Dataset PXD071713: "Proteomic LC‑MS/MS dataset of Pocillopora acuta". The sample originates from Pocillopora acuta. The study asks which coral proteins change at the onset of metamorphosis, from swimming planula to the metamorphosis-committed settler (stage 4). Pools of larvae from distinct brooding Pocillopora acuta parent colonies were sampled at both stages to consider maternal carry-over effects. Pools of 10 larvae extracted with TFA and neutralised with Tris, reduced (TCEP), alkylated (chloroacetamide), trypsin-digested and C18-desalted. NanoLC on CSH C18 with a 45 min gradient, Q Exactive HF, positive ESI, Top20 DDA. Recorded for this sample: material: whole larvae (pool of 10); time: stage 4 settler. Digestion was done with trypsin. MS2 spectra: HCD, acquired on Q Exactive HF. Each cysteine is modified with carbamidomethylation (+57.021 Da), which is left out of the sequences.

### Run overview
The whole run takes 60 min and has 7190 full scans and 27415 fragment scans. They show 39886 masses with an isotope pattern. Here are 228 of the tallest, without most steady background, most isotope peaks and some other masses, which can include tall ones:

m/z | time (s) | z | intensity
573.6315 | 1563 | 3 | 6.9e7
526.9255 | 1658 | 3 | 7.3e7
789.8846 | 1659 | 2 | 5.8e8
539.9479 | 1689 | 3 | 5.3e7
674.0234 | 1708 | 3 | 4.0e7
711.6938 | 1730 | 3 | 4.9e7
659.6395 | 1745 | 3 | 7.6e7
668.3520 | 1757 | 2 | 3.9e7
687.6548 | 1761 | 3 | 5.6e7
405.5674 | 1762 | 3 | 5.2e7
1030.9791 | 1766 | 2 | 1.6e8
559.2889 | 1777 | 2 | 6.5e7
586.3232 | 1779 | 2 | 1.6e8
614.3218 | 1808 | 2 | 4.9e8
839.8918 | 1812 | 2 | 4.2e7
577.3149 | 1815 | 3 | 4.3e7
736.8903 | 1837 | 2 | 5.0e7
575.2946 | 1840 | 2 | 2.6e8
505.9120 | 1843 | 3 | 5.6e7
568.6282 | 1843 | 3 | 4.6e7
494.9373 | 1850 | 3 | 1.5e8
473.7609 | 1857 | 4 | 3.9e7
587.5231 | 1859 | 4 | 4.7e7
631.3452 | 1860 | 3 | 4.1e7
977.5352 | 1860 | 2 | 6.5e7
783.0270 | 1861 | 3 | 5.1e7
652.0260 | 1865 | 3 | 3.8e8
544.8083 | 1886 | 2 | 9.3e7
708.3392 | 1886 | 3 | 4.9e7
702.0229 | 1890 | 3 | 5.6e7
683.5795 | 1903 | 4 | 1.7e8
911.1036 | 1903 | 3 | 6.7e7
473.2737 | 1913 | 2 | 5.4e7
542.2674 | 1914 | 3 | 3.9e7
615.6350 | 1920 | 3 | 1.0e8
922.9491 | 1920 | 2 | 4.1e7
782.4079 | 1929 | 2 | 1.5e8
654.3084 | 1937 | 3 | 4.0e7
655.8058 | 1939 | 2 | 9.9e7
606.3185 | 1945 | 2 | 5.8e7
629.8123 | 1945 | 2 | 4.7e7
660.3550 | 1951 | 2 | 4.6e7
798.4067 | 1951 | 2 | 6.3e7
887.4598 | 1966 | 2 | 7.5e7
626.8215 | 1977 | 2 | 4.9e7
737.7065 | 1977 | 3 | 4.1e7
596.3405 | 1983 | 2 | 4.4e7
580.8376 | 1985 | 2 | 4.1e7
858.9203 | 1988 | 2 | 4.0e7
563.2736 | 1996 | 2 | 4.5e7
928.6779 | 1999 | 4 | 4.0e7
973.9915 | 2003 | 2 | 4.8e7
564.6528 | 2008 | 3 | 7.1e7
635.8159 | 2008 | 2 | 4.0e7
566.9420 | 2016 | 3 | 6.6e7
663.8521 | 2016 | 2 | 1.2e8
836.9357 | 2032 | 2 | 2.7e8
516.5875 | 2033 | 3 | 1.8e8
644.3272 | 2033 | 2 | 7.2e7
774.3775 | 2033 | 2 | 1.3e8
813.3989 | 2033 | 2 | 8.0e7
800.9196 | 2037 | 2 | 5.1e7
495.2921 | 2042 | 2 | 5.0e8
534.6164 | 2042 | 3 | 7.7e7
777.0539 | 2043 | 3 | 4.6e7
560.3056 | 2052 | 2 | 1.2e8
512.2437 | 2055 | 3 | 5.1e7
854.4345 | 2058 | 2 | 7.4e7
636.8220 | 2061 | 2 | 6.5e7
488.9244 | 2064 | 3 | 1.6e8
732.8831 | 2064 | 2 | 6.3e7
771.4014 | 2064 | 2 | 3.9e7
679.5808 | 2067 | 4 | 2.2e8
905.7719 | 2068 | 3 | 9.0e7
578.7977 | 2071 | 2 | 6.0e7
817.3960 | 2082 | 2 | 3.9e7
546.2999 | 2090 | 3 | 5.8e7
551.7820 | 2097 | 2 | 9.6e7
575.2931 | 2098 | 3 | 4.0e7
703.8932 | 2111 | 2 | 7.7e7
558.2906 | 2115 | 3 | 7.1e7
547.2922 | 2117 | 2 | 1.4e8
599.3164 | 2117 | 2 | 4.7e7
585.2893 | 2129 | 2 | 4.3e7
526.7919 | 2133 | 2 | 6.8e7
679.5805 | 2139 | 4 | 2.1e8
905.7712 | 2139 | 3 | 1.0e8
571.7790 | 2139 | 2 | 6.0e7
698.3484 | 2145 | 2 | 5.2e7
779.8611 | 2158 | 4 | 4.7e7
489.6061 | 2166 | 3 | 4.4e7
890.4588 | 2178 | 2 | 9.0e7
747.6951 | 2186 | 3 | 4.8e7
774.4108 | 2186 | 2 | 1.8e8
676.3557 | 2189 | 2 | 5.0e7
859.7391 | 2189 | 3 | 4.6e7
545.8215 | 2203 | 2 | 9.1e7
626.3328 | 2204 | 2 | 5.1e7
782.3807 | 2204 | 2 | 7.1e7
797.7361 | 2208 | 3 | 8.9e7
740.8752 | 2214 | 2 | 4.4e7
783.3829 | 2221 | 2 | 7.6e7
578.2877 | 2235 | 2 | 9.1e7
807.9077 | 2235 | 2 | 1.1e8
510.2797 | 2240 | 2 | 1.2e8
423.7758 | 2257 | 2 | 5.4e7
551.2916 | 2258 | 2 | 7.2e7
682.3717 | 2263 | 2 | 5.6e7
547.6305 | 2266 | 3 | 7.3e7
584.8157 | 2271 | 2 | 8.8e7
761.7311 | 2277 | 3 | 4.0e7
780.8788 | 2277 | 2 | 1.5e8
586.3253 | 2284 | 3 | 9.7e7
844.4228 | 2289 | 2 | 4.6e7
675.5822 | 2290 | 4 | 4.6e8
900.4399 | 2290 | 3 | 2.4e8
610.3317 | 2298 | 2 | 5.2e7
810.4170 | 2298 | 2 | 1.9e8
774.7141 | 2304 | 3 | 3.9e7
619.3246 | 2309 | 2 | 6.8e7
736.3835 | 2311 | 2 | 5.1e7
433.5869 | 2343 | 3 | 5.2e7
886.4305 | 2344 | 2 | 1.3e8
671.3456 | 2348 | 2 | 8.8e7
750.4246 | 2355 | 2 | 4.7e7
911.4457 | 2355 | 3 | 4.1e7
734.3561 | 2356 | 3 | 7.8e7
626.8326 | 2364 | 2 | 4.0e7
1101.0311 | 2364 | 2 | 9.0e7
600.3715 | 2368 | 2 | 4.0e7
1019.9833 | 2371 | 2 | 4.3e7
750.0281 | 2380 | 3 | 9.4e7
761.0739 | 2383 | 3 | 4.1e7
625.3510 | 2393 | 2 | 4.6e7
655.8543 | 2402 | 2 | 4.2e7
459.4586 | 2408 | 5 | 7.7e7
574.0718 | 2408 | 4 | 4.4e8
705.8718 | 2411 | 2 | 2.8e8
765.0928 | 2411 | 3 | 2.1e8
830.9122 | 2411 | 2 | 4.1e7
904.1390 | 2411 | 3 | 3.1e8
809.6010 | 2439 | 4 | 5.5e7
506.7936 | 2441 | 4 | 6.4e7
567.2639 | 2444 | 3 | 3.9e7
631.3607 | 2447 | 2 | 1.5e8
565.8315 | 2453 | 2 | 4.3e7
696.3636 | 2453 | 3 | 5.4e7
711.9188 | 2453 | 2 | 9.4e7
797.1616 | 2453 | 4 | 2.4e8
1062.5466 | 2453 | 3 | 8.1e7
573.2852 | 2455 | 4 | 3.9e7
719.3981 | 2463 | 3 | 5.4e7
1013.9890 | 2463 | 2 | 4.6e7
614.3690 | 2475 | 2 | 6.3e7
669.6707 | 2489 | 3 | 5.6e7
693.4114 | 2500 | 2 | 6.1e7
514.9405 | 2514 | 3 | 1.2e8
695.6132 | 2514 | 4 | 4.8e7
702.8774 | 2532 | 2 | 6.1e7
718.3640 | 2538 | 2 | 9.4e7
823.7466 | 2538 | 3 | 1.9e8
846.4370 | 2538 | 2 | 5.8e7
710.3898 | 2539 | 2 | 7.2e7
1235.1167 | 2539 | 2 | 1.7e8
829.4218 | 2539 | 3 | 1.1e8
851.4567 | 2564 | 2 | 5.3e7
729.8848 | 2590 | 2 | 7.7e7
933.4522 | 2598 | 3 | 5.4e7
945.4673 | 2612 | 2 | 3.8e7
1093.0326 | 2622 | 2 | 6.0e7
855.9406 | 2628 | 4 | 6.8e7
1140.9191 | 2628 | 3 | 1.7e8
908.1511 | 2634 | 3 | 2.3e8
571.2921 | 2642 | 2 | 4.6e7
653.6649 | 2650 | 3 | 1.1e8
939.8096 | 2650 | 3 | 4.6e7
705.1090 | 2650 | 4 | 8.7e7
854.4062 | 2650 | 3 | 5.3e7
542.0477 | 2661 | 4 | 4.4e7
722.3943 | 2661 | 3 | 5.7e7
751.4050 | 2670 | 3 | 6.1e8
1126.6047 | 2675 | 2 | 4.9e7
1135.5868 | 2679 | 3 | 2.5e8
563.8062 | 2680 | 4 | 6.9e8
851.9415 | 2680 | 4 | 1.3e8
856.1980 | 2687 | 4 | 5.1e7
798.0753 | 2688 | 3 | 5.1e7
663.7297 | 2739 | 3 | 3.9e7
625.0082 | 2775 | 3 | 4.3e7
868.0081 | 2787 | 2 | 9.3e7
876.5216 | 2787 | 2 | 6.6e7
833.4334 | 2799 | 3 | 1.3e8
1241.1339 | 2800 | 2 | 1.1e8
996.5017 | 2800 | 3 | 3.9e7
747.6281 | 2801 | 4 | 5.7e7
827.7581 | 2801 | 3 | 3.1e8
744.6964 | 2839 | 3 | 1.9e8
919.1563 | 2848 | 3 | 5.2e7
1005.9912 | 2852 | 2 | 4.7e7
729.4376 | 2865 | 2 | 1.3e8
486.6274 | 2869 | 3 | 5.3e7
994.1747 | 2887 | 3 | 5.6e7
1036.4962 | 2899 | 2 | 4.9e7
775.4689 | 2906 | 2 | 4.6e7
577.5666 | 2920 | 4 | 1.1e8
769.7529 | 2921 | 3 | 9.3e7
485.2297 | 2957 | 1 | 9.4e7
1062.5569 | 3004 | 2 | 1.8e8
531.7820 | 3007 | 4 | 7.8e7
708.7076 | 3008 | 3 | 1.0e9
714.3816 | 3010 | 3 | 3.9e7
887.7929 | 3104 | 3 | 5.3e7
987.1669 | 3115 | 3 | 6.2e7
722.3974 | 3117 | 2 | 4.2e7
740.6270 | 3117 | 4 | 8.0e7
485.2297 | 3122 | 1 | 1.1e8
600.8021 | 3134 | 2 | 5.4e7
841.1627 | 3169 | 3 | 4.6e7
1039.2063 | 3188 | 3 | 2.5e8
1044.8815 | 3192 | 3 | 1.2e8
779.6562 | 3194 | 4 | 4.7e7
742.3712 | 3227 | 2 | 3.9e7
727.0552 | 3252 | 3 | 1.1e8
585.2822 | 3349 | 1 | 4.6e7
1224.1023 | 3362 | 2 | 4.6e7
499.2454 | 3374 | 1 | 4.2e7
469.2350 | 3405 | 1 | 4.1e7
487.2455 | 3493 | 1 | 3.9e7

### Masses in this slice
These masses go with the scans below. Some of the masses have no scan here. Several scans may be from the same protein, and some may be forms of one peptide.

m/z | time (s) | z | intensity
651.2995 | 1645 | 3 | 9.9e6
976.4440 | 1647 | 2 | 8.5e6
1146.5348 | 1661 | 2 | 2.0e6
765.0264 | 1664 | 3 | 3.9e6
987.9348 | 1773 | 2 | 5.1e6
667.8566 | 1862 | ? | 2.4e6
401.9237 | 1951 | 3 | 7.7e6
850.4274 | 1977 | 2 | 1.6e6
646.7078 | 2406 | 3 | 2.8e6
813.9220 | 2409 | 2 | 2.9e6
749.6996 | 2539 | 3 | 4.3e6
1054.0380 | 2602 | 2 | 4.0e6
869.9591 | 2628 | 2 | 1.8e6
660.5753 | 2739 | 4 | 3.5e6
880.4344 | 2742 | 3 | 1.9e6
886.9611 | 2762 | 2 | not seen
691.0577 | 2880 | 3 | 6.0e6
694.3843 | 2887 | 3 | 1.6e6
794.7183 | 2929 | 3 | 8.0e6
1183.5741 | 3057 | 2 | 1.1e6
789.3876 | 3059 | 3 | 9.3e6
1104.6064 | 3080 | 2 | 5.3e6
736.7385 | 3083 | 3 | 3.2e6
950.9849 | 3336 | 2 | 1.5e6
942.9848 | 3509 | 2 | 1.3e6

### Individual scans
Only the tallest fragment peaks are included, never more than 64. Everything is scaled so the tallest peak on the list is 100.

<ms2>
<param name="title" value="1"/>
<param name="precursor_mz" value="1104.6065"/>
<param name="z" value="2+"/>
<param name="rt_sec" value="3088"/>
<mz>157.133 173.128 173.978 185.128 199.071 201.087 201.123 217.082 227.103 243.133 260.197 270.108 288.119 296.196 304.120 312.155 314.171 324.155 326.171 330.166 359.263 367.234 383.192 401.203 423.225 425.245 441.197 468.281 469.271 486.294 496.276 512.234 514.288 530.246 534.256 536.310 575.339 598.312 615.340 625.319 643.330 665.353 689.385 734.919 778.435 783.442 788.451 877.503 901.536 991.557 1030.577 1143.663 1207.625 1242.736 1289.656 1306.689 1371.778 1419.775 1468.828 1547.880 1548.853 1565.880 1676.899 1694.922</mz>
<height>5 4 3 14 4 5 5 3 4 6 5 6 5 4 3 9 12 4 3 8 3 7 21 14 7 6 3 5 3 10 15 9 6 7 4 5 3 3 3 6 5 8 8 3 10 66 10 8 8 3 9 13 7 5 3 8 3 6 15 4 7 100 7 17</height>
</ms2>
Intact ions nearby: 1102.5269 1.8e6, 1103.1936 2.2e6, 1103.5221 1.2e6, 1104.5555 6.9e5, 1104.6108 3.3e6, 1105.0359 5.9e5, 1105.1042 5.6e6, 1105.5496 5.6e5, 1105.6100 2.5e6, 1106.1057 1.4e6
Peaks accounted for: 260.197: y2, 359.263: y3, 575.339: y5, 689.385: y6, 788.451: y7, 901.536: y8, 1030.577: y9, 1143.663: y10, 1242.736: y11, 1371.778: y12, 1468.828: y13, 734.919: y13++, 1565.880: y14, 783.442: y14++, 1694.922: y15, 185.128: b2, 314.171: b3, 401.203: b4, 514.288: b5, 643.330: b6, 1547.880: y14-H2O, 1548.853: y14-NH3, 1676.899: y15-H2O, 383.192: b4-H2O, 496.276: b5-H2O, 625.319: b6-H2O, 1289.656: b12-H2O, 157.133: a2, 486.294: a5, 173.128: int SI-CO, 199.071: int ES-H2O, 201.087: int AE, 201.123: int SI, 217.082: int ES, 227.103: int EP, 243.133: int IE, 270.108: int AES-H2O, 288.119: int AES, 312.155: int ESI-H2O, 324.155: int EPP, 326.171: int PEV, 330.166: int ESI, 423.225: int PPEV, 536.310: int PPEVL, 665.353: int PPEVLE
Match: LAESIEPPEVLEIVNSEVLK
Probability correct: 99%
Source protein: protein disulfide-isomerase (PMEA_00025011, A0AAU9XK22, Pocillopora meandrina)

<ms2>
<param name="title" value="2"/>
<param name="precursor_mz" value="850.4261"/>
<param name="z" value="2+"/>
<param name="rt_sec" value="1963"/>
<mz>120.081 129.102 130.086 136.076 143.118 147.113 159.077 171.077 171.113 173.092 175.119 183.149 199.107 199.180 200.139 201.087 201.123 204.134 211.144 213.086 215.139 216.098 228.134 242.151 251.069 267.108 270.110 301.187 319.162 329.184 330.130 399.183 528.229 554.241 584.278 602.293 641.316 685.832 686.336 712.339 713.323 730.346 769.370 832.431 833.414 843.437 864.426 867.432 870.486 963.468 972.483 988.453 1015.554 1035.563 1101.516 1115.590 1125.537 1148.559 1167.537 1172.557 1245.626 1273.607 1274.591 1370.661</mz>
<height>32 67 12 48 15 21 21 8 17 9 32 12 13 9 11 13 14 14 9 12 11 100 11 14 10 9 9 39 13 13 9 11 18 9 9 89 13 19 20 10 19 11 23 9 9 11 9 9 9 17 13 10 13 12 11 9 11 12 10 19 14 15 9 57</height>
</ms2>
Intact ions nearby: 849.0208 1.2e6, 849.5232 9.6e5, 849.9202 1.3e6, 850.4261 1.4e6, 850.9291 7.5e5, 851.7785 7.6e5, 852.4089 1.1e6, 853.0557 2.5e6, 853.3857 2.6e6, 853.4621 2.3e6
Peaks accounted for: 147.113: y1, 204.134: y2, 319.162: y3, 602.293: y5, 730.346: y6, 843.437: y7, 972.483: y8, 1101.516: y9, 1172.557: y10, 1273.607: y11, 1370.661: y12, 685.832: y12++, 159.077: b2, 216.098: b3, 329.184: b4, 129.102: y1-H2O, 130.086: y1-NH3, 584.278: y5-H2O, 712.339: y6-H2O, 713.323: y6-NH3, 301.187: a4, 143.118: int GL-CO, 171.113: int GL, 173.092: int TA, 183.149: int LP-CO, 199.107: int PT, 201.087: int AE, 211.144: int LP, 242.151: int IQ, 330.130: int AEE, 528.229: int PTAEE, 641.316: int PTAEEI, 686.336: y12++ iso1
Match: SAGLPTAEEIQPWDGK isolated at M+1
Probability correct: 99%
Source protein: protein disulfide-isomerase (PMEA_00025011, A0AAU9XK22, Pocillopora meandrina)

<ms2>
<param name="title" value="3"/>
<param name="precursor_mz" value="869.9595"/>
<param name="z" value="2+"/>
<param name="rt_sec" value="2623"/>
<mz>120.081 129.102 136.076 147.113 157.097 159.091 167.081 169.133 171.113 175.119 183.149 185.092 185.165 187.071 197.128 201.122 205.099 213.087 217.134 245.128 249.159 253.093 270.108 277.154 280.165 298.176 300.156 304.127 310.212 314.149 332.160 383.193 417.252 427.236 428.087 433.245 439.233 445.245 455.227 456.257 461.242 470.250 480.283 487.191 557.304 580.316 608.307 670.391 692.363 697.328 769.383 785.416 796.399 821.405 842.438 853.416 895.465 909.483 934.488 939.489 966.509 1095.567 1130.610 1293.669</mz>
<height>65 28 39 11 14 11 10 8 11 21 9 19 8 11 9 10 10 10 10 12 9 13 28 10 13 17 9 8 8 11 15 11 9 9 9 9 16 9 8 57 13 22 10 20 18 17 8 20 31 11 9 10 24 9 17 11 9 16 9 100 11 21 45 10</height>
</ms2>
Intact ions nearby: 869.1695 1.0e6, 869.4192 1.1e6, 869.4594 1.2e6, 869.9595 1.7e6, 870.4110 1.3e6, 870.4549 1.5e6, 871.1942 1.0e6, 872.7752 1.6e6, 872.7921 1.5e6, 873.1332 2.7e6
Peaks accounted for: 147.113: y1, 480.283: y4, 692.363: y6, 821.405: y7, 934.488: y8, 1130.610: y10, 1293.669: y11, 245.128: b2, 332.160: b3, 445.245: b4, 608.307: b5, 129.102: y1-H2O, 201.122: y2-NH3, 314.149: b3-H2O, 427.236: b4-H2O, 217.134: a2, 417.252: a4, 580.316: a5, 280.165: int PSL-H2O, 298.176: int PSL, 310.212: int PVL, 461.242: int PSLY, 120.081: F immonium, 136.076: Y immonium
Match: FPSLYPVLEPDYVAK isolated at M+1
Probability correct: 99%
Source protein: Ketoreductase domain-containing protein (PMEA_00020619, A0AAU9XCU7, Pocillopora meandrina)

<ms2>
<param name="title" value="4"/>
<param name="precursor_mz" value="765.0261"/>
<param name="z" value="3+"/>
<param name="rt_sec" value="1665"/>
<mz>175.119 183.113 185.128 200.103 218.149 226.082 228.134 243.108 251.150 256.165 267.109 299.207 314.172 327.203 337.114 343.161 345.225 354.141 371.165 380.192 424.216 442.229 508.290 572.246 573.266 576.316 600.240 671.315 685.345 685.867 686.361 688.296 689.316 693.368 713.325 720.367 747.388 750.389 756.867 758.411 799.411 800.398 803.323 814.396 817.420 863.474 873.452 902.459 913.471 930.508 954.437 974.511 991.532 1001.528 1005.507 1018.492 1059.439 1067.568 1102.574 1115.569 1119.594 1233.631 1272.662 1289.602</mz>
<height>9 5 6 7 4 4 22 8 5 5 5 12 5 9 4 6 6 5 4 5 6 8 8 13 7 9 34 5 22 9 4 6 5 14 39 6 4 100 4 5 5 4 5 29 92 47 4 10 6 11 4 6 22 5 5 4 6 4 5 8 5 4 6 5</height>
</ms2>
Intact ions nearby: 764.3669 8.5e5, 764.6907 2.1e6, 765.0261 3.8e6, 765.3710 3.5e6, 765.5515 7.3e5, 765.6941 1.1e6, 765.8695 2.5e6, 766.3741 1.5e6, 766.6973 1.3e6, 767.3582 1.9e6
Peaks accounted for: 175.119: y1, 345.225: y3, 508.290: y4, 693.368: y6, 750.389: y7, 863.474: y8, 991.532: y9, 1119.594: y10, 1233.631: y11, 228.134: b3, 327.203: b4, 442.229: b5, 573.266: b6, 688.296: b7, 803.323: b8, 1059.439: b10, 974.511: y9-NH3, 424.216: b5-H2O, 299.207: a4, 243.108: int GGQ, 343.161: int GAVD, 371.165: int QQN
Match: VGAVDMDDQQNQQIGGQYGIR isolated at M+1
Probability correct: 98%
Source protein: protein disulfide-isomerase (PMEA_00025011, A0AAU9XK22, Pocillopora meandrina)

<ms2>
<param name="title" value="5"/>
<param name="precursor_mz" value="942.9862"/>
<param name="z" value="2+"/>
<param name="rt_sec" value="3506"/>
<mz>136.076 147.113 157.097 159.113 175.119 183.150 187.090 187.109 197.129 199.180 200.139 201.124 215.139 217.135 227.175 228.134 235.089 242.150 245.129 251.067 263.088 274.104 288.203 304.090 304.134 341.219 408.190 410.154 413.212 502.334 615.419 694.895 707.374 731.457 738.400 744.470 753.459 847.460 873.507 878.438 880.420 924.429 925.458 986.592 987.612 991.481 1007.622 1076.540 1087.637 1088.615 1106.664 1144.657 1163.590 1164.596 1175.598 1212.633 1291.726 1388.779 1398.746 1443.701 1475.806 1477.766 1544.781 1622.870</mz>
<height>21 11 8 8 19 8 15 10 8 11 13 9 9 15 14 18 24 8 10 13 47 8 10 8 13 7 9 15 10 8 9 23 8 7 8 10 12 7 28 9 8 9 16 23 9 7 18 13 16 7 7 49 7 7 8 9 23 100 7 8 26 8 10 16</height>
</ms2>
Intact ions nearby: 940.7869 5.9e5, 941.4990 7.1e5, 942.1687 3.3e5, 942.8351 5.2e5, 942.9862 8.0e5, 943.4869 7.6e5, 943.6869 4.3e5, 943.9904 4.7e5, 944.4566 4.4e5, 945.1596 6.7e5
Peaks accounted for: 175.119: y1, 288.203: y2, 502.334: y4, 615.419: y5, 744.470: y6, 873.507: y7, 986.592: y8, 1087.637: y9, 1144.657: y10, 1291.726: y11, 1388.779: y12, 694.895: y12++, 1475.806: y13, 738.400: y13++, 1622.870: y14, 263.088: b2, 410.154: b3, 235.089: a2, 197.129: int TI-H2O, 199.180: int IL-CO, 215.139: int TI, 217.135: int PF-CO, 227.175: int IL, 245.129: int PF
Match: MMFSPFGTIEELTILR
Probability correct: 99%
Source protein: RRM domain-containing protein (pdam_00002765, A0A3M6TT84, Pocillopora damicornis)

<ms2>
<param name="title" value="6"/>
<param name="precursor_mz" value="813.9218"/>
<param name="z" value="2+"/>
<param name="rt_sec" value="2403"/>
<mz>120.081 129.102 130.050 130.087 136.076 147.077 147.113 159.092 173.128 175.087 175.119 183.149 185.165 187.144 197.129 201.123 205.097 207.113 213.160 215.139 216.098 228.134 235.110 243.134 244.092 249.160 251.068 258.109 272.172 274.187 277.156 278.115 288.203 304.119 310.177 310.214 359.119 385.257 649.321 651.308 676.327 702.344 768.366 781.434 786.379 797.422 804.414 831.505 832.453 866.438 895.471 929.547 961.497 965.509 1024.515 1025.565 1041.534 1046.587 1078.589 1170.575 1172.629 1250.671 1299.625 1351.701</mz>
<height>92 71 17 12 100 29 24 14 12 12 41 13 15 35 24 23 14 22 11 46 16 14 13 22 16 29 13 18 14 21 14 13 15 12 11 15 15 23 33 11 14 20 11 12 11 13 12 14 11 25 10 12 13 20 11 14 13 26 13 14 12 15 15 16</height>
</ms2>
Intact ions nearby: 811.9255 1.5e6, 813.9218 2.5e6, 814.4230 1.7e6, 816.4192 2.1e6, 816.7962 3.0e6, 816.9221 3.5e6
Peaks accounted for: 175.119: y1, 288.203: y2, 831.505: y7, 1046.587: y9, 1250.671: y11, 205.097: b2, 120.081: F immonium
Match: FGATGFSQSLTLELR
Probability correct: 90%
Source protein: Ketoreductase domain-containing protein (PMEA_00020619, A0AAU9XCU7, Pocillopora meandrina)

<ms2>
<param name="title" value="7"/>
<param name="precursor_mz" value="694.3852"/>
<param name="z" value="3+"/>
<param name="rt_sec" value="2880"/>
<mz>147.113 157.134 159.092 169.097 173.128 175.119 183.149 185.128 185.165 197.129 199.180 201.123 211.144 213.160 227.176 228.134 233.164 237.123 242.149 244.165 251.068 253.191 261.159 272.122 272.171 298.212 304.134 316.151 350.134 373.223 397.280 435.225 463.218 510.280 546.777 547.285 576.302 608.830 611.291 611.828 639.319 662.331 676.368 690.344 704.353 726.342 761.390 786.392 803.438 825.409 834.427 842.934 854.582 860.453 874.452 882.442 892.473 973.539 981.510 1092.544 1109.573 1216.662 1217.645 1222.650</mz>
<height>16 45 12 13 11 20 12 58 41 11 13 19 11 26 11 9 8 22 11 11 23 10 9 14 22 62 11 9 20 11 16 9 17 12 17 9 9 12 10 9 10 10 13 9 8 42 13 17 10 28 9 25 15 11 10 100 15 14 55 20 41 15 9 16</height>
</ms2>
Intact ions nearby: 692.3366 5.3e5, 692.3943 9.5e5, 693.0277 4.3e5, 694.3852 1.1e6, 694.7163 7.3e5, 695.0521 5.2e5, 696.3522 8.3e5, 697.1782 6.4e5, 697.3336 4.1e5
Peaks accounted for: 175.119: y1, 272.171: y2, 373.223: y3, 510.280: y4, 639.319: y5, 882.442: y8, 981.510: y9, 1109.573: y10, 1222.650: y11, 611.828: y11++, 786.392: y14++, 842.934: y15++, 892.473: y16++, 185.128: b2, 298.212: b3, 397.280: b4, 1092.544: y10-NH3, 546.777: y10-NH3++, 834.427: y15-NH3++, 157.134: a2, 173.128: int LS-CO, 185.165: int LV-CO, 199.180: int LL-CO, 201.123: int LS, 213.160: int LV, 227.176: int LL, 228.134: int QV, 233.164: int FL-CO, 242.149: int LQ, 261.159: int FL, 316.151: int LSD, 350.134: int SDF, 463.218: int LSDF
Match: ALLVLSDFLQVGVSEHTPR
Probability correct: 99%
Source protein: Ketoreductase domain-containing protein (PMEA_00020619, A0AAU9XCU7, Pocillopora meandrina)

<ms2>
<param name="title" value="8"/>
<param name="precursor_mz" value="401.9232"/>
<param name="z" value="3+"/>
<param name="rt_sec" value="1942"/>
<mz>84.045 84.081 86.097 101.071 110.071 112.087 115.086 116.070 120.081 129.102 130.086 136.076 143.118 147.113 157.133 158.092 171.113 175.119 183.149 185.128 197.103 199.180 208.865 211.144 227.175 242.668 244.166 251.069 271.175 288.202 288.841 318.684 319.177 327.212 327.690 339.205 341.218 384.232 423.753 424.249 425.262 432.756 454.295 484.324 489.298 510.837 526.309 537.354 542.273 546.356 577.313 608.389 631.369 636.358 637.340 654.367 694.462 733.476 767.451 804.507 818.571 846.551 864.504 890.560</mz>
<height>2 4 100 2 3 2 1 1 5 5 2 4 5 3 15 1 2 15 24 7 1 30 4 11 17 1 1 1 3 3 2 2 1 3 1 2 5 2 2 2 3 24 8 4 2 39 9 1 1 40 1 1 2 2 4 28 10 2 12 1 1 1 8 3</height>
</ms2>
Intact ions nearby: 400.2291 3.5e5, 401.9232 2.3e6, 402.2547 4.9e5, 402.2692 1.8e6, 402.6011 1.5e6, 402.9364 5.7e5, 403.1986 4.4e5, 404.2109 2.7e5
Peaks accounted for: 175.119: y1, 288.202: y2, 425.262: y3, 526.309: y4, 654.367: y5, 327.690: y5++, 767.451: y6, 384.232: y6++, 864.504: y7, 432.756: y7++, 288.841: y7+++, 489.298: y8++, 227.175: b2, 158.092: y1-NH3, 271.175: y2-NH3, 636.358: y5-H2O, 637.340: y5-NH3, 318.684: y5-H2O++, 319.177: y5-NH3++, 423.753: y7-H2O++, 199.180: a2, 183.149: int IP-CO, 211.144: int IP, 339.205: int PIQ, 84.045: Q-NH3 immonium, 86.097: L/I immonium, 101.071: Q immonium, 110.071: H immonium, 112.087: R-NH3 immonium
Match: LLIPIQTHIR
Probability correct: 99%
Source protein: Cytochrome c oxidase subunit 2 (COX2, B5L5K8, Pocillopora damicornis)

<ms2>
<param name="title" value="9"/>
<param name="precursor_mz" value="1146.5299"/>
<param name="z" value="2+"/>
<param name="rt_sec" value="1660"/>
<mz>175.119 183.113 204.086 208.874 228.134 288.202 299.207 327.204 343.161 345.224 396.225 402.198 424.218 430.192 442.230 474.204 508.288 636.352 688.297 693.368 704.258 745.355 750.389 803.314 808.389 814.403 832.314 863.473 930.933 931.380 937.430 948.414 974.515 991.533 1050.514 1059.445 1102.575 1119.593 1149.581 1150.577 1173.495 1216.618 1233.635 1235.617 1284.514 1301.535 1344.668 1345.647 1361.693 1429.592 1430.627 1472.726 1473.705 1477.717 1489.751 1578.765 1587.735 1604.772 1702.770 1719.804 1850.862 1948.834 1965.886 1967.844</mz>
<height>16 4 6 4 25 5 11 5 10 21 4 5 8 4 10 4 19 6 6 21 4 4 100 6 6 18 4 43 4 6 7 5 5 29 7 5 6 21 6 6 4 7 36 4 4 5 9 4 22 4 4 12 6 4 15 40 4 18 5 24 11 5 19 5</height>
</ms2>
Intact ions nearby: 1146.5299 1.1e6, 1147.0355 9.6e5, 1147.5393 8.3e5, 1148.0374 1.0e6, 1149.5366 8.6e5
Peaks accounted for: 175.119: y1, 288.202: y2, 345.224: y3, 508.288: y4, 636.352: y5, 693.368: y6, 750.389: y7, 863.473: y8, 991.533: y9, 1119.593: y10, 1233.635: y11, 1361.693: y12, 1489.751: y13, 1604.772: y14, 1719.804: y15, 1850.862: y16, 1965.886: y17, 228.134: b3, 327.204: b4, 442.230: b5, 688.297: b7, 931.380: b9, 1059.445: b10, 1173.495: b11, 1301.535: b12, 1429.592: b13, 974.515: y9-NH3, 1102.575: y10-NH3, 1216.618: y11-NH3, 1344.668: y12-NH3, 1472.726: y13-NH3, 1587.735: y14-NH3, 1702.770: y15-NH3, 1948.834: y17-NH3, 424.218: b5-H2O, 1284.514: b12-NH3, 299.207: a4, 343.161: int GAVD
Match: VGAVDMDDQQNQQIGGQYGIR
Probability correct: 90%
Source protein: protein disulfide-isomerase (PMEA_00025011, A0AAU9XK22, Pocillopora meandrina)

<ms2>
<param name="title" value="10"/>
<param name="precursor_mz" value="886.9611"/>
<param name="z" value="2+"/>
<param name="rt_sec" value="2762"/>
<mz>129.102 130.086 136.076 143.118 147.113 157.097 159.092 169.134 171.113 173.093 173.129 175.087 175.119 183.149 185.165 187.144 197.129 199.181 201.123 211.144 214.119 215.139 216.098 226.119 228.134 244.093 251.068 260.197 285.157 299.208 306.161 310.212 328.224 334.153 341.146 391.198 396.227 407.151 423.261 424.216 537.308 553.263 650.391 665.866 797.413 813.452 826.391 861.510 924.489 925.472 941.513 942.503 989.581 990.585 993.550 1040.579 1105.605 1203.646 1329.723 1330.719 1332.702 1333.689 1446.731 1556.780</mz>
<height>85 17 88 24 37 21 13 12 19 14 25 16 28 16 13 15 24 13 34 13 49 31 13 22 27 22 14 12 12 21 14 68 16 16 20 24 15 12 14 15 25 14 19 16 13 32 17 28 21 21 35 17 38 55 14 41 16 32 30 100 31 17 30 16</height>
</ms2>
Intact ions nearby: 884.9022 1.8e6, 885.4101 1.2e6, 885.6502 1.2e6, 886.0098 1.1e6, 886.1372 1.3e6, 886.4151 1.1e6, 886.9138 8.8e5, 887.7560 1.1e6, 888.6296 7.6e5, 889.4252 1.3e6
Peaks accounted for: 147.113: y1, 260.197: y2, 423.261: y3, 537.308: y4, 650.391: y5, 813.452: y6, 941.513: y7, 1040.579: y8, 1203.646: y9, 1446.731: y11, 157.097: b2, 214.119: b3, 130.086: y1-NH3, 924.489: y7-NH3, 424.216: b5-NH3, 553.263: b6-NH3, 129.102: a2, 285.157: int GLN, 391.198: int YVQ, 136.076: Y immonium
Match: GVGLNEYVQYLNYLK
Probability correct: 99%
Source protein: Cytochrome c oxidase subunit 2 (COX2, B5L5K8, Pocillopora damicornis)

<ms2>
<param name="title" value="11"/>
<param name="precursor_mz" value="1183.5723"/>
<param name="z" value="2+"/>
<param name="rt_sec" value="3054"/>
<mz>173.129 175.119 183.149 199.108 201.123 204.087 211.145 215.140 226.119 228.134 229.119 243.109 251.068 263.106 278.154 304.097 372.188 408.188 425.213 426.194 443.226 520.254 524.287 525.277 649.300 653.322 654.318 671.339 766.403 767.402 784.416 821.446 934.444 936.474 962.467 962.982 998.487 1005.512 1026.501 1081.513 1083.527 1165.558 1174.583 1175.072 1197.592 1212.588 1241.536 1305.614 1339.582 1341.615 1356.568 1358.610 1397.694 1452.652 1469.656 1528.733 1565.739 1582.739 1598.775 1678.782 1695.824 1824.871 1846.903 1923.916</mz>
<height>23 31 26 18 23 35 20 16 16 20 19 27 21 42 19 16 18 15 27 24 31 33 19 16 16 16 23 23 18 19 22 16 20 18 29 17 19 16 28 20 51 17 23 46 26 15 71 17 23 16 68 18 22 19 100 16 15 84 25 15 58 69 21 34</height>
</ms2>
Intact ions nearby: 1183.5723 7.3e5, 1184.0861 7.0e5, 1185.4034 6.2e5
Peaks accounted for: 278.154: y2, 1356.568: y11, 1469.656: y12, 1582.739: y13, 1695.824: y14, 1824.871: y15, 1923.916: y16, 962.467: y16++, 1026.501: y18++, 1083.527: y19++, 201.123: b2, 372.188: b4, 443.226: b5, 671.339: b7, 784.416: b8, 1678.782: y14-NH3, 425.213: b5-H2O, 426.194: b5-NH3, 524.287: b6-H2O, 653.322: b7-H2O, 654.318: b7-NH3, 766.403: b8-H2O, 767.402: b8-NH3, 173.129: a2, 1174.583: p-H2O++, 1175.072: p-NH3++, 228.134: int LN, 229.119: int VE, 243.109: int NGA
Match: SLNGAVELLLGCFREEDGQMK
Probability correct: 99%
Source protein: IMS import disulfide relay-system CHCH-CHCH-like Cx9C domain-containing protein (pdam_00004326, A0A3M6T8D6, Pocillopora damicornis)

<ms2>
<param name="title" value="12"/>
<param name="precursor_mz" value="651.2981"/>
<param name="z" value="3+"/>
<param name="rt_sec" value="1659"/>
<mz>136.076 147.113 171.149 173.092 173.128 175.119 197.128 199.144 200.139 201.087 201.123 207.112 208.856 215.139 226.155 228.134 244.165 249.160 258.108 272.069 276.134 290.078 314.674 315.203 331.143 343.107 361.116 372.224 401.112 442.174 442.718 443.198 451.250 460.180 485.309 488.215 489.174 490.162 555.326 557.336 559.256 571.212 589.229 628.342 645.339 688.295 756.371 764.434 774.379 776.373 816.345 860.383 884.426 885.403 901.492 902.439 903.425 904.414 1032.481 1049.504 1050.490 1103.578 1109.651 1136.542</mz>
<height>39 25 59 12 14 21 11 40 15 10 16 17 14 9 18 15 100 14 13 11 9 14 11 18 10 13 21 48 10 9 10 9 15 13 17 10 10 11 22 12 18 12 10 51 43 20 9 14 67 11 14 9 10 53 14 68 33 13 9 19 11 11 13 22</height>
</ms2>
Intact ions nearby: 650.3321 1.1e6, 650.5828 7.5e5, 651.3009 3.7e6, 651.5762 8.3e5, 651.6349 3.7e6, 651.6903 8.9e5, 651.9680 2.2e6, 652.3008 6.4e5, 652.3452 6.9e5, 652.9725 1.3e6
Peaks accounted for: 147.113: y1, 244.165: y2, 315.203: y3, 372.224: y4, 485.309: y5, 645.339: y6, 774.379: y7, 902.439: y8, 1049.504: y9, 1136.542: y10, 199.144: b2, 488.215: b4, 559.256: b5, 688.295: b6, 816.345: b7, 226.155: y2-H2O, 756.371: y7-H2O, 884.426: y8-H2O, 885.403: y8-NH3, 442.718: y8-H2O++, 1032.481: y9-NH3, 171.149: a2, 173.092: int AE-CO, 201.087: int AE, 258.108: int EQ, 272.069: int EC-H2O, 276.134: int FQ, 290.078: int EC, 331.143: int CIG, 343.107: int ECA-H2O, 361.116: int ECA, 489.174: int CAEQ, 490.162: int ECAE
Match: VVECAEQSFQECIGAPK
Probability correct: 99%
Source protein: IMS import disulfide relay-system CHCH-CHCH-like Cx9C domain-containing protein (pdam_00004326, A0A3M6T8D6, Pocillopora damicornis)

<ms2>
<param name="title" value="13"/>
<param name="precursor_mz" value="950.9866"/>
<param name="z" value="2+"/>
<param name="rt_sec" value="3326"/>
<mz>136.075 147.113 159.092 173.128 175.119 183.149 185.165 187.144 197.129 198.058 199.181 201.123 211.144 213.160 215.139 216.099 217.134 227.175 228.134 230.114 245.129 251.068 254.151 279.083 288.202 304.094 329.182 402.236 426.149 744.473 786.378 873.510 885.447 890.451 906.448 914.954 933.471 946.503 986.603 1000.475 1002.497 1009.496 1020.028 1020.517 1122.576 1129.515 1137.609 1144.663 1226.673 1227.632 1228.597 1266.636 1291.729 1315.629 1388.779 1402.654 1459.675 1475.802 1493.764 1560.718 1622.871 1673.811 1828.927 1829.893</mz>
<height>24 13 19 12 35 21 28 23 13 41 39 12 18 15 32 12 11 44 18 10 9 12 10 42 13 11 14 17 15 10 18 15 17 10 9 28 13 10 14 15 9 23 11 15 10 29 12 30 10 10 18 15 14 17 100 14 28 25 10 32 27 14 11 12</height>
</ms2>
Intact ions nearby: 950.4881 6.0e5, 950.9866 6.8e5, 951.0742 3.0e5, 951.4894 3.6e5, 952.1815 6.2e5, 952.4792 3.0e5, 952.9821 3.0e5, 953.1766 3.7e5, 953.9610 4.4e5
Compared with scan 5, the neutral mass is about 16.00 Da heavier. Shared peaks include scan 5's y6, y7, y8, y10, y11, y12, y13 and y14. Shifted by that mass: scan 5's b2 to 279.083, b3 to 426.149.
Peaks accounted for: 175.119: y1, 288.202: y2, 744.473: y6, 873.510: y7, 986.603: y8, 1144.663: y10, 1291.729: y11, 1388.779: y12, 1475.802: y13, 1622.871: y14, 885.447: y15++, 279.083: b2, 426.149: b3
Match: MM[Oxidation]FSPFGTIEELTILR
Probability correct: 60%
Also possible: M[Oxidation]MFSPFGTIEELTILR (prob. 30%)
Too few site-determining ions to place the modification firmly.
Source protein: RRM domain-containing protein (pdam_00002765, A0A3M6TT84, Pocillopora damicornis)

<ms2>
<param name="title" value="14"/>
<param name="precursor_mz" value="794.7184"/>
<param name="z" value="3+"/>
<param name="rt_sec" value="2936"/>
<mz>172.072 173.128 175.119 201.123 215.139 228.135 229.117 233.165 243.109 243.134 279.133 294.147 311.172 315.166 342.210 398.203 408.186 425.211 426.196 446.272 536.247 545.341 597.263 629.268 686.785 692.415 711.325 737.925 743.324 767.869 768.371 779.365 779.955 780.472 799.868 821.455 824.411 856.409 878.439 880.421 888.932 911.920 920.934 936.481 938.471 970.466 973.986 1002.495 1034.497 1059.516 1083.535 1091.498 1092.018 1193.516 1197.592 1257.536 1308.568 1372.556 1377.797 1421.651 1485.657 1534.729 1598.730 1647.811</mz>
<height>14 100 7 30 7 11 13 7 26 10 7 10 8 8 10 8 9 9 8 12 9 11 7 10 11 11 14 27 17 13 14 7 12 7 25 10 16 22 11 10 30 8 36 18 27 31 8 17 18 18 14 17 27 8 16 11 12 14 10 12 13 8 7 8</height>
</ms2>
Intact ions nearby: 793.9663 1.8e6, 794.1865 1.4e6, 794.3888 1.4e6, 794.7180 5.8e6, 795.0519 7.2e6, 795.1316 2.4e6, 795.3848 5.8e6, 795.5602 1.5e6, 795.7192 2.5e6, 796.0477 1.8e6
Relative to scan 11, this peptide measures about 16.00 Da heavier. Shared peaks include scan 11's b2. Shifted by that mass, divided by the ion's charge: that scan's y11 to 1372.556, y12 to 1485.657, y13 to 1598.730, y16++ to 970.466, y18++ to 1034.497.
Peaks accounted for: 294.147: y2, 1372.556: y11, 686.785: y11++, 1485.657: y12, 743.324: y12++, 1598.730: y13, 799.868: y13++, 856.409: y14++, 920.934: y15++, 970.466: y16++, 1034.497: y18++, 201.123: b2, 315.166: b3, 1308.568: y11-CH4SO, 1421.651: y12-CH4SO, 711.325: y12-CH4SO++, 1534.729: y13-CH4SO, 767.869: y13-CH4SO++, 1647.811: y14-CH4SO, 824.411: y14-CH4SO++, 888.932: y15-CH4SO++, 911.920: y15-H2O++, 938.471: y16-CH4SO++, 1002.495: y18-CH4SO++, 425.211: b5-H2O, 426.196: b5-NH3, 173.128: a2, 228.135: int GAV, 243.109: int NGA, 768.371: y13-CH4SO++ iso1
Match: SLNGAVELLLGCFREEDGQM[Oxidation]K
Probability correct: 90%
Source protein: IMS import disulfide relay-system CHCH-CHCH-like Cx9C domain-containing protein (pdam_00004326, A0A3M6T8D6, Pocillopora damicornis)

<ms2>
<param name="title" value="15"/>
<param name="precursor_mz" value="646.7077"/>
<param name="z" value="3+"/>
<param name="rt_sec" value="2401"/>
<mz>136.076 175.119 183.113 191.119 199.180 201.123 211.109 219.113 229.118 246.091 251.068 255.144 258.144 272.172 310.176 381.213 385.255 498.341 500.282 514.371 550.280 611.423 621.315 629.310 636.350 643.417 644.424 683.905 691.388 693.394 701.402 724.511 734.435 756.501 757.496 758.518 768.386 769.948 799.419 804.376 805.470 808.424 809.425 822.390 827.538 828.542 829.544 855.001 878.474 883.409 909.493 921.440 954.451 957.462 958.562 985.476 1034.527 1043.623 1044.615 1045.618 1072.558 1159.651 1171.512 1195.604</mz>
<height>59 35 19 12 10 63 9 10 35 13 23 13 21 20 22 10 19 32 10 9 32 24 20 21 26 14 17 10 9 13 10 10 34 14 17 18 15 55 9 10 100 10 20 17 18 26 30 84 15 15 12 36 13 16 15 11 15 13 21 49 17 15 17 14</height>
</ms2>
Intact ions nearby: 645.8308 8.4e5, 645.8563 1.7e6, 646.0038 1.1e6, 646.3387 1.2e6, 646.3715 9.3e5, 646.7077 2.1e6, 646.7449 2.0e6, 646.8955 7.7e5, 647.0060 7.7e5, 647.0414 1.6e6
Peaks accounted for: 175.119: y1, 272.172: y2, 385.255: y3, 498.341: y4, 611.423: y5, 724.511: y6, 683.905: y11++, 734.435: y12++, 769.948: y13++, 805.470: y14++, 855.001: y15++, 229.118: b2, 255.144: y2-NH3, 211.109: b2-H2O, 310.176: b3-H2O, 381.213: b4-H2O, 1195.604: b11-H2O, 201.123: a2
Match: EVVAATLRDEEILLIPR isolated at M+1
Probability correct: 99%
Source protein: Ketoreductase domain-containing protein (PMEA_00020619, A0AAU9XCU7, Pocillopora meandrina)

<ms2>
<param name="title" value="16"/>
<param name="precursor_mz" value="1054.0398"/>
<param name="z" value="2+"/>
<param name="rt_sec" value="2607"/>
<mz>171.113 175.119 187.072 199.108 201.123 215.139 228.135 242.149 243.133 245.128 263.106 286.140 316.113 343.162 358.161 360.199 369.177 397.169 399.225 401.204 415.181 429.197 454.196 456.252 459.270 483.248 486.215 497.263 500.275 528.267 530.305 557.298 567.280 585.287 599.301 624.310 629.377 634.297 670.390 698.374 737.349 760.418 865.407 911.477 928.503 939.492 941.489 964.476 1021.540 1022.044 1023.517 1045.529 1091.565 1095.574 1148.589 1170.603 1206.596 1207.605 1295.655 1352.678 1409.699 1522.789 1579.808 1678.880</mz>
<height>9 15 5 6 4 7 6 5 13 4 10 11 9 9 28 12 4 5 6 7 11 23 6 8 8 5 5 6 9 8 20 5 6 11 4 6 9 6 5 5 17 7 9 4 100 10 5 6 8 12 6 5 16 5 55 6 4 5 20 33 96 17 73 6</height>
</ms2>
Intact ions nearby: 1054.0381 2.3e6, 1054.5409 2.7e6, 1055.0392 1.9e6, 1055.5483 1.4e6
Peaks accounted for: 175.119: y1, 360.199: y3, 459.270: y4, 530.305: y5, 629.377: y6, 760.418: y7, 928.503: y9, 1091.565: y10, 1148.589: y11, 1295.655: y12, 1352.678: y13, 1409.699: y14, 1522.789: y15, 1579.808: y16, 1678.880: y17, 243.133: b2, 358.161: b3, 429.197: b4, 528.267: b5, 585.287: b6, 698.374: b7, 911.477: y9-NH3, 567.280: b6-H2O, 215.139: a2, 401.204: a4, 500.275: a5, 1045.529: p-NH3++, 171.113: int AV, 187.072: int DA, 228.135: int AVG, 286.140: int DAV, 316.113: int EDA, 343.162: int DAVG, 415.181: int EDAV
Match: LEDAVGLGGFGYPAMVAVNAR
Probability correct: 99%
Source protein: protein disulfide-isomerase (PMEA_00025011, A0AAU9XK22, Pocillopora meandrina)

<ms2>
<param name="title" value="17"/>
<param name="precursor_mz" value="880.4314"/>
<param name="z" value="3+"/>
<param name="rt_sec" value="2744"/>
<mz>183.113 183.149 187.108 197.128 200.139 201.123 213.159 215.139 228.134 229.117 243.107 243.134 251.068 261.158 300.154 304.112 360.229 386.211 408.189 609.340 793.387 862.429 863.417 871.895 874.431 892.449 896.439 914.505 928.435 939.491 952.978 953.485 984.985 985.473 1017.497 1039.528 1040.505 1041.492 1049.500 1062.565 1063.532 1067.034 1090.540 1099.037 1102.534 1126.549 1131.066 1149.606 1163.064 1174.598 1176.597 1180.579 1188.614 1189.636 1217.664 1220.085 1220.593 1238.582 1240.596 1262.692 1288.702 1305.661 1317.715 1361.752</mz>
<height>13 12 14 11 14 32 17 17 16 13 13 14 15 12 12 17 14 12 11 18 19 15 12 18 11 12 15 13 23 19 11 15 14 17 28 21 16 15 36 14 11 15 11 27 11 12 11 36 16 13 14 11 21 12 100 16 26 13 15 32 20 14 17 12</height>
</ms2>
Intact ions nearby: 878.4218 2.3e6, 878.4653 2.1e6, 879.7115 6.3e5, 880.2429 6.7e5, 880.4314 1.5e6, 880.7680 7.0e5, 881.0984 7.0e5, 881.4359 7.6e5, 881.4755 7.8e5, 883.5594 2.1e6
Relative to scan 14, this peptide measures about 257.14 Da heavier. Shared peaks include that scan's b2. Shifted by that mass, divided by the ion's charge: scan 14's y12++ to 871.895 (y14++ here), y13++ to 928.435 (y15++ here), y14++ to 984.985 (y16++ here), y15++ to 1049.500 (y17++ here), y16++ to 1099.037 (y18++ here).
Peaks accounted for: 871.895: y14++, 928.435: y15++, 984.985: y16++, 1049.500: y17++, 1099.037: y18++, 1163.064: y20++, 1220.085: y21++, 201.123: b2, 896.439: y15-CH4SO++, 952.978: y16-CH4SO++, 1017.497: y17-CH4SO++, 1067.034: y18-CH4SO++, 1131.066: y20-CH4SO++, 183.113: b2-H2O, 1238.582: b22-NH3++, 874.431: p-H2O+++, 228.134: int GAV, 243.107: int NGA, 300.154: int AVE, 953.485: y16-CH4SO++ iso1, 1220.593: y21++ iso1
Match: SLNGAVELLLGCFREEDGQM[Oxidation]KEK
Probability correct: 90%
Source protein: IMS import disulfide relay-system CHCH-CHCH-like Cx9C domain-containing protein (pdam_00004326, A0A3M6T8D6, Pocillopora damicornis)

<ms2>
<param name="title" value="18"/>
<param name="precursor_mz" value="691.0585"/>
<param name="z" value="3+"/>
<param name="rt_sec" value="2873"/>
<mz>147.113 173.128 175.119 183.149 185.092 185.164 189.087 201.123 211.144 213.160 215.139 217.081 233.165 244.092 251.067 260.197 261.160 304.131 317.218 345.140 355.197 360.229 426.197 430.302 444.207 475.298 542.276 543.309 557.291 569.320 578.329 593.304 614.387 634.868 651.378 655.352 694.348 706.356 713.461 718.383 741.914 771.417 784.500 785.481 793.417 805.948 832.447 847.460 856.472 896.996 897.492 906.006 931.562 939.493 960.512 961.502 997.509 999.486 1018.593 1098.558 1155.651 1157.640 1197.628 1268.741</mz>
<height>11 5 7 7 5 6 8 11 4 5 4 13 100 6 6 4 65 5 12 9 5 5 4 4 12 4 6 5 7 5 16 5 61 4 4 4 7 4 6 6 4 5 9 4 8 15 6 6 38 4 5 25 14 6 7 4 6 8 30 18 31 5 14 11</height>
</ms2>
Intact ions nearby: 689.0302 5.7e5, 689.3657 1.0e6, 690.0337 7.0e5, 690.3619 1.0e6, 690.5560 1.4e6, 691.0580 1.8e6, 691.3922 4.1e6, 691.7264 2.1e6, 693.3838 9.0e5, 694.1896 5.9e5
Peaks accounted for: 147.113: y1, 260.197: y2, 317.218: y3, 430.302: y4, 614.387: y6, 713.461: y7, 784.500: y8, 931.562: y9, 1018.593: y10, 1155.651: y11, 578.329: y11++, 1268.741: y12, 634.868: y12++, 741.914: y14++, 805.948: y16++, 856.472: y17++, 906.006: y18++, 261.160: b2, 360.229: b3, 569.320: y11-H2O++, 847.460: y17-H2O++, 896.996: y18-H2O++, 233.165: a2, 173.128: int VT-CO, 185.092: int PS, 185.164: int LV-CO, 201.123: int VT, 213.160: int LV, 244.092: int GAD, 345.140: int TGAD, 355.197: int AVPS, 897.492: y18-H2O++ iso1
Match: FLVTGADVLHSFAVPSLGLK
Probability correct: 99%
Source protein: Cytochrome c oxidase subunit 2 (COX2, B5L5K8, Pocillopora damicornis)

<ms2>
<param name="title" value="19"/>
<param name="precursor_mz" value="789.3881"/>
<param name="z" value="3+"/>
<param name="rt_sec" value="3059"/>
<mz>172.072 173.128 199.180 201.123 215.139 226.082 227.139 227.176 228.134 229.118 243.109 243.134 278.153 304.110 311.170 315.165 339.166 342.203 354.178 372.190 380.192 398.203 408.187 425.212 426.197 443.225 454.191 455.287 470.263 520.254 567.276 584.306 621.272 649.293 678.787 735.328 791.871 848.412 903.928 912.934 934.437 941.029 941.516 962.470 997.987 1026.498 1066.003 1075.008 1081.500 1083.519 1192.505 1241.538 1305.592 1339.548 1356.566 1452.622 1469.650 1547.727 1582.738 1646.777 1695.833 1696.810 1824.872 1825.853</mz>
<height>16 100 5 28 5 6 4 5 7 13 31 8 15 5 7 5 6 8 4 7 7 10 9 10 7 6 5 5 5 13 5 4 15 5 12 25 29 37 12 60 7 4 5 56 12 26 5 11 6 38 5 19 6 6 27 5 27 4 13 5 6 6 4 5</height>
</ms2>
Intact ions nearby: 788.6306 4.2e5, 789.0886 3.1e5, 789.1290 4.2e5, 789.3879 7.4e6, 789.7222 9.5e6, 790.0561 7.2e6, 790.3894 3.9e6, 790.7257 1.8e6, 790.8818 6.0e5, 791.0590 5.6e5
Same neutral mass as scan 11, in a different charge state and at about the same time. The peaks in common include that scan's y11, y12, y13, y14, y15, y16++, y18++ and y19++.
Peaks accounted for: 278.153: y2, 1356.566: y11, 678.787: y11++, 1469.650: y12, 735.328: y12++, 1582.738: y13, 791.871: y13++, 1695.833: y14, 848.412: y14++, 1824.872: y15, 912.934: y15++, 962.470: y16++, 997.987: y17++, 1026.498: y18++, 1083.519: y19++, 201.123: b2, 315.165: b3, 372.190: b4, 443.225: b5, 1339.548: y11-NH3, 1452.622: y12-NH3, 903.928: y15-H2O++, 1075.008: y19-NH3++, 354.178: b4-H2O, 425.212: b5-H2O, 426.197: b5-NH3, 173.128: a2, 172.072: int NG, 199.180: int LL-CO, 215.139: int EL-CO, 227.176: int LL, 228.134: int LN, 229.118: int VE, 243.109: int NGA, 243.134: int EL, 342.203: int VEL, 455.287: int VELL
Match: SLNGAVELLLGCFREEDGQMK
Probability correct: 99%
Source protein: IMS import disulfide relay-system CHCH-CHCH-like Cx9C domain-containing protein (pdam_00004326, A0A3M6T8D6, Pocillopora damicornis)

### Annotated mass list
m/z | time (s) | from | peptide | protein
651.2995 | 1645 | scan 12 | VVECAEQSFQECIGAPK | IMS import disulfide relay-system CHCH-CHCH-like Cx9C domain-containing protein (A0A3M6T8D6)
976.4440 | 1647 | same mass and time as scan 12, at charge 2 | VVECAEQSFQECIGAPK | IMS import disulfide relay-system CHCH-CHCH-like Cx9C domain-containing protein (A0A3M6T8D6)
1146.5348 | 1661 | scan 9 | VGAVDMDDQQNQQIGGQYGIR | protein disulfide-isomerase (A0AAU9XK22)
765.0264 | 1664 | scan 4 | VGAVDMDDQQNQQIGGQYGIR isolated at M+1 | protein disulfide-isomerase (A0AAU9XK22)
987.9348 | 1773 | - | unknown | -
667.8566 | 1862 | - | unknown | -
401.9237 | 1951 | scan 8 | LLIPIQTHIR | COX2
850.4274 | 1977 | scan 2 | SAGLPTAEEIQPWDGK isolated at M+1 | protein disulfide-isomerase (A0AAU9XK22)
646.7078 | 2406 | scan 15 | EVVAATLRDEEILLIPR isolated at M+1 | Ketoreductase domain-containing protein (A0AAU9XCU7)
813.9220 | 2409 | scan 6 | FGATGFSQSLTLELR | Ketoreductase domain-containing protein (A0AAU9XCU7)
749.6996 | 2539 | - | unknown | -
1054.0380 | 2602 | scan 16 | LEDAVGLGGFGYPAMVAVNAR | protein disulfide-isomerase (A0AAU9XK22)
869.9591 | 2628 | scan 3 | FPSLYPVLEPDYVAK isolated at M+1 | Ketoreductase domain-containing protein (A0AAU9XCU7)
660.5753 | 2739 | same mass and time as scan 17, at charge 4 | SLNGAVELLLGCFREEDGQM[Oxidation]KEK | IMS import disulfide relay-system CHCH-CHCH-like Cx9C domain-containing protein (A0A3M6T8D6)
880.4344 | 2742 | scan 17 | SLNGAVELLLGCFREEDGQM[Oxidation]KEK | IMS import disulfide relay-system CHCH-CHCH-like Cx9C domain-containing protein (A0A3M6T8D6)
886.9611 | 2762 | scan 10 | GVGLNEYVQYLNYLK | COX2
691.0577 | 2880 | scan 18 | FLVTGADVLHSFAVPSLGLK | COX2
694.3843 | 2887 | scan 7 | ALLVLSDFLQVGVSEHTPR | Ketoreductase domain-containing protein (A0AAU9XCU7)
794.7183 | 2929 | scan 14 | SLNGAVELLLGCFREEDGQM[Oxidation]K | IMS import disulfide relay-system CHCH-CHCH-like Cx9C domain-containing protein (A0A3M6T8D6)
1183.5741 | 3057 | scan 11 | SLNGAVELLLGCFREEDGQMK | IMS import disulfide relay-system CHCH-CHCH-like Cx9C domain-containing protein (A0A3M6T8D6)
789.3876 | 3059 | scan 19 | SLNGAVELLLGCFREEDGQMK | IMS import disulfide relay-system CHCH-CHCH-like Cx9C domain-containing protein (A0A3M6T8D6)
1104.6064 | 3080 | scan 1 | LAESIEPPEVLEIVNSEVLK | protein disulfide-isomerase (A0AAU9XK22)
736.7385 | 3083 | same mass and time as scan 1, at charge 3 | LAESIEPPEVLEIVNSEVLK | protein disulfide-isomerase (A0AAU9XK22)
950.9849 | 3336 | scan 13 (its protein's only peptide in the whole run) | MM[Oxidation]FSPFGTIEELTILR (site uncertain) | RRM domain-containing protein (A0A3M6TT84) (rests on one peptide)
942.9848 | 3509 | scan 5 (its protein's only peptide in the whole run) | MMFSPFGTIEELTILR | RRM domain-containing protein (A0A3M6TT84) (rests on one peptide)

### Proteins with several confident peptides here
- Scans 1, 2, 4, 9 and 16: 4 peptides of protein disulfide-isomerase (PMEA_00025011, A0AAU9XK22, Pocillopora meandrina). These scans cover residues 77-97, 274-293, 350-370 and 405-420 of its 448 residues.
- Scans 3, 6, 7 and 15: 4 peptides of Ketoreductase domain-containing protein (PMEA_00020619, A0AAU9XCU7, Pocillopora meandrina). These scans cover residues 190-204, 233-264 and 280-298 of its 304 residues.
- Scans 8, 10 and 18: 3 peptides of Cytochrome c oxidase subunit 2 (COX2, B5L5K8, Pocillopora damicornis). These scans cover residues 188-217 and 259-273 of its 278 residues.
- Scans 11, 12, 14, 17 and 19: 3 peptides of IMS import disulfide relay-system CHCH-CHCH-like Cx9C domain-containing protein (pdam_00004326, A0A3M6T8D6, Pocillopora damicornis). These scans cover residues 58-80 and 99-115 of its 139 residues.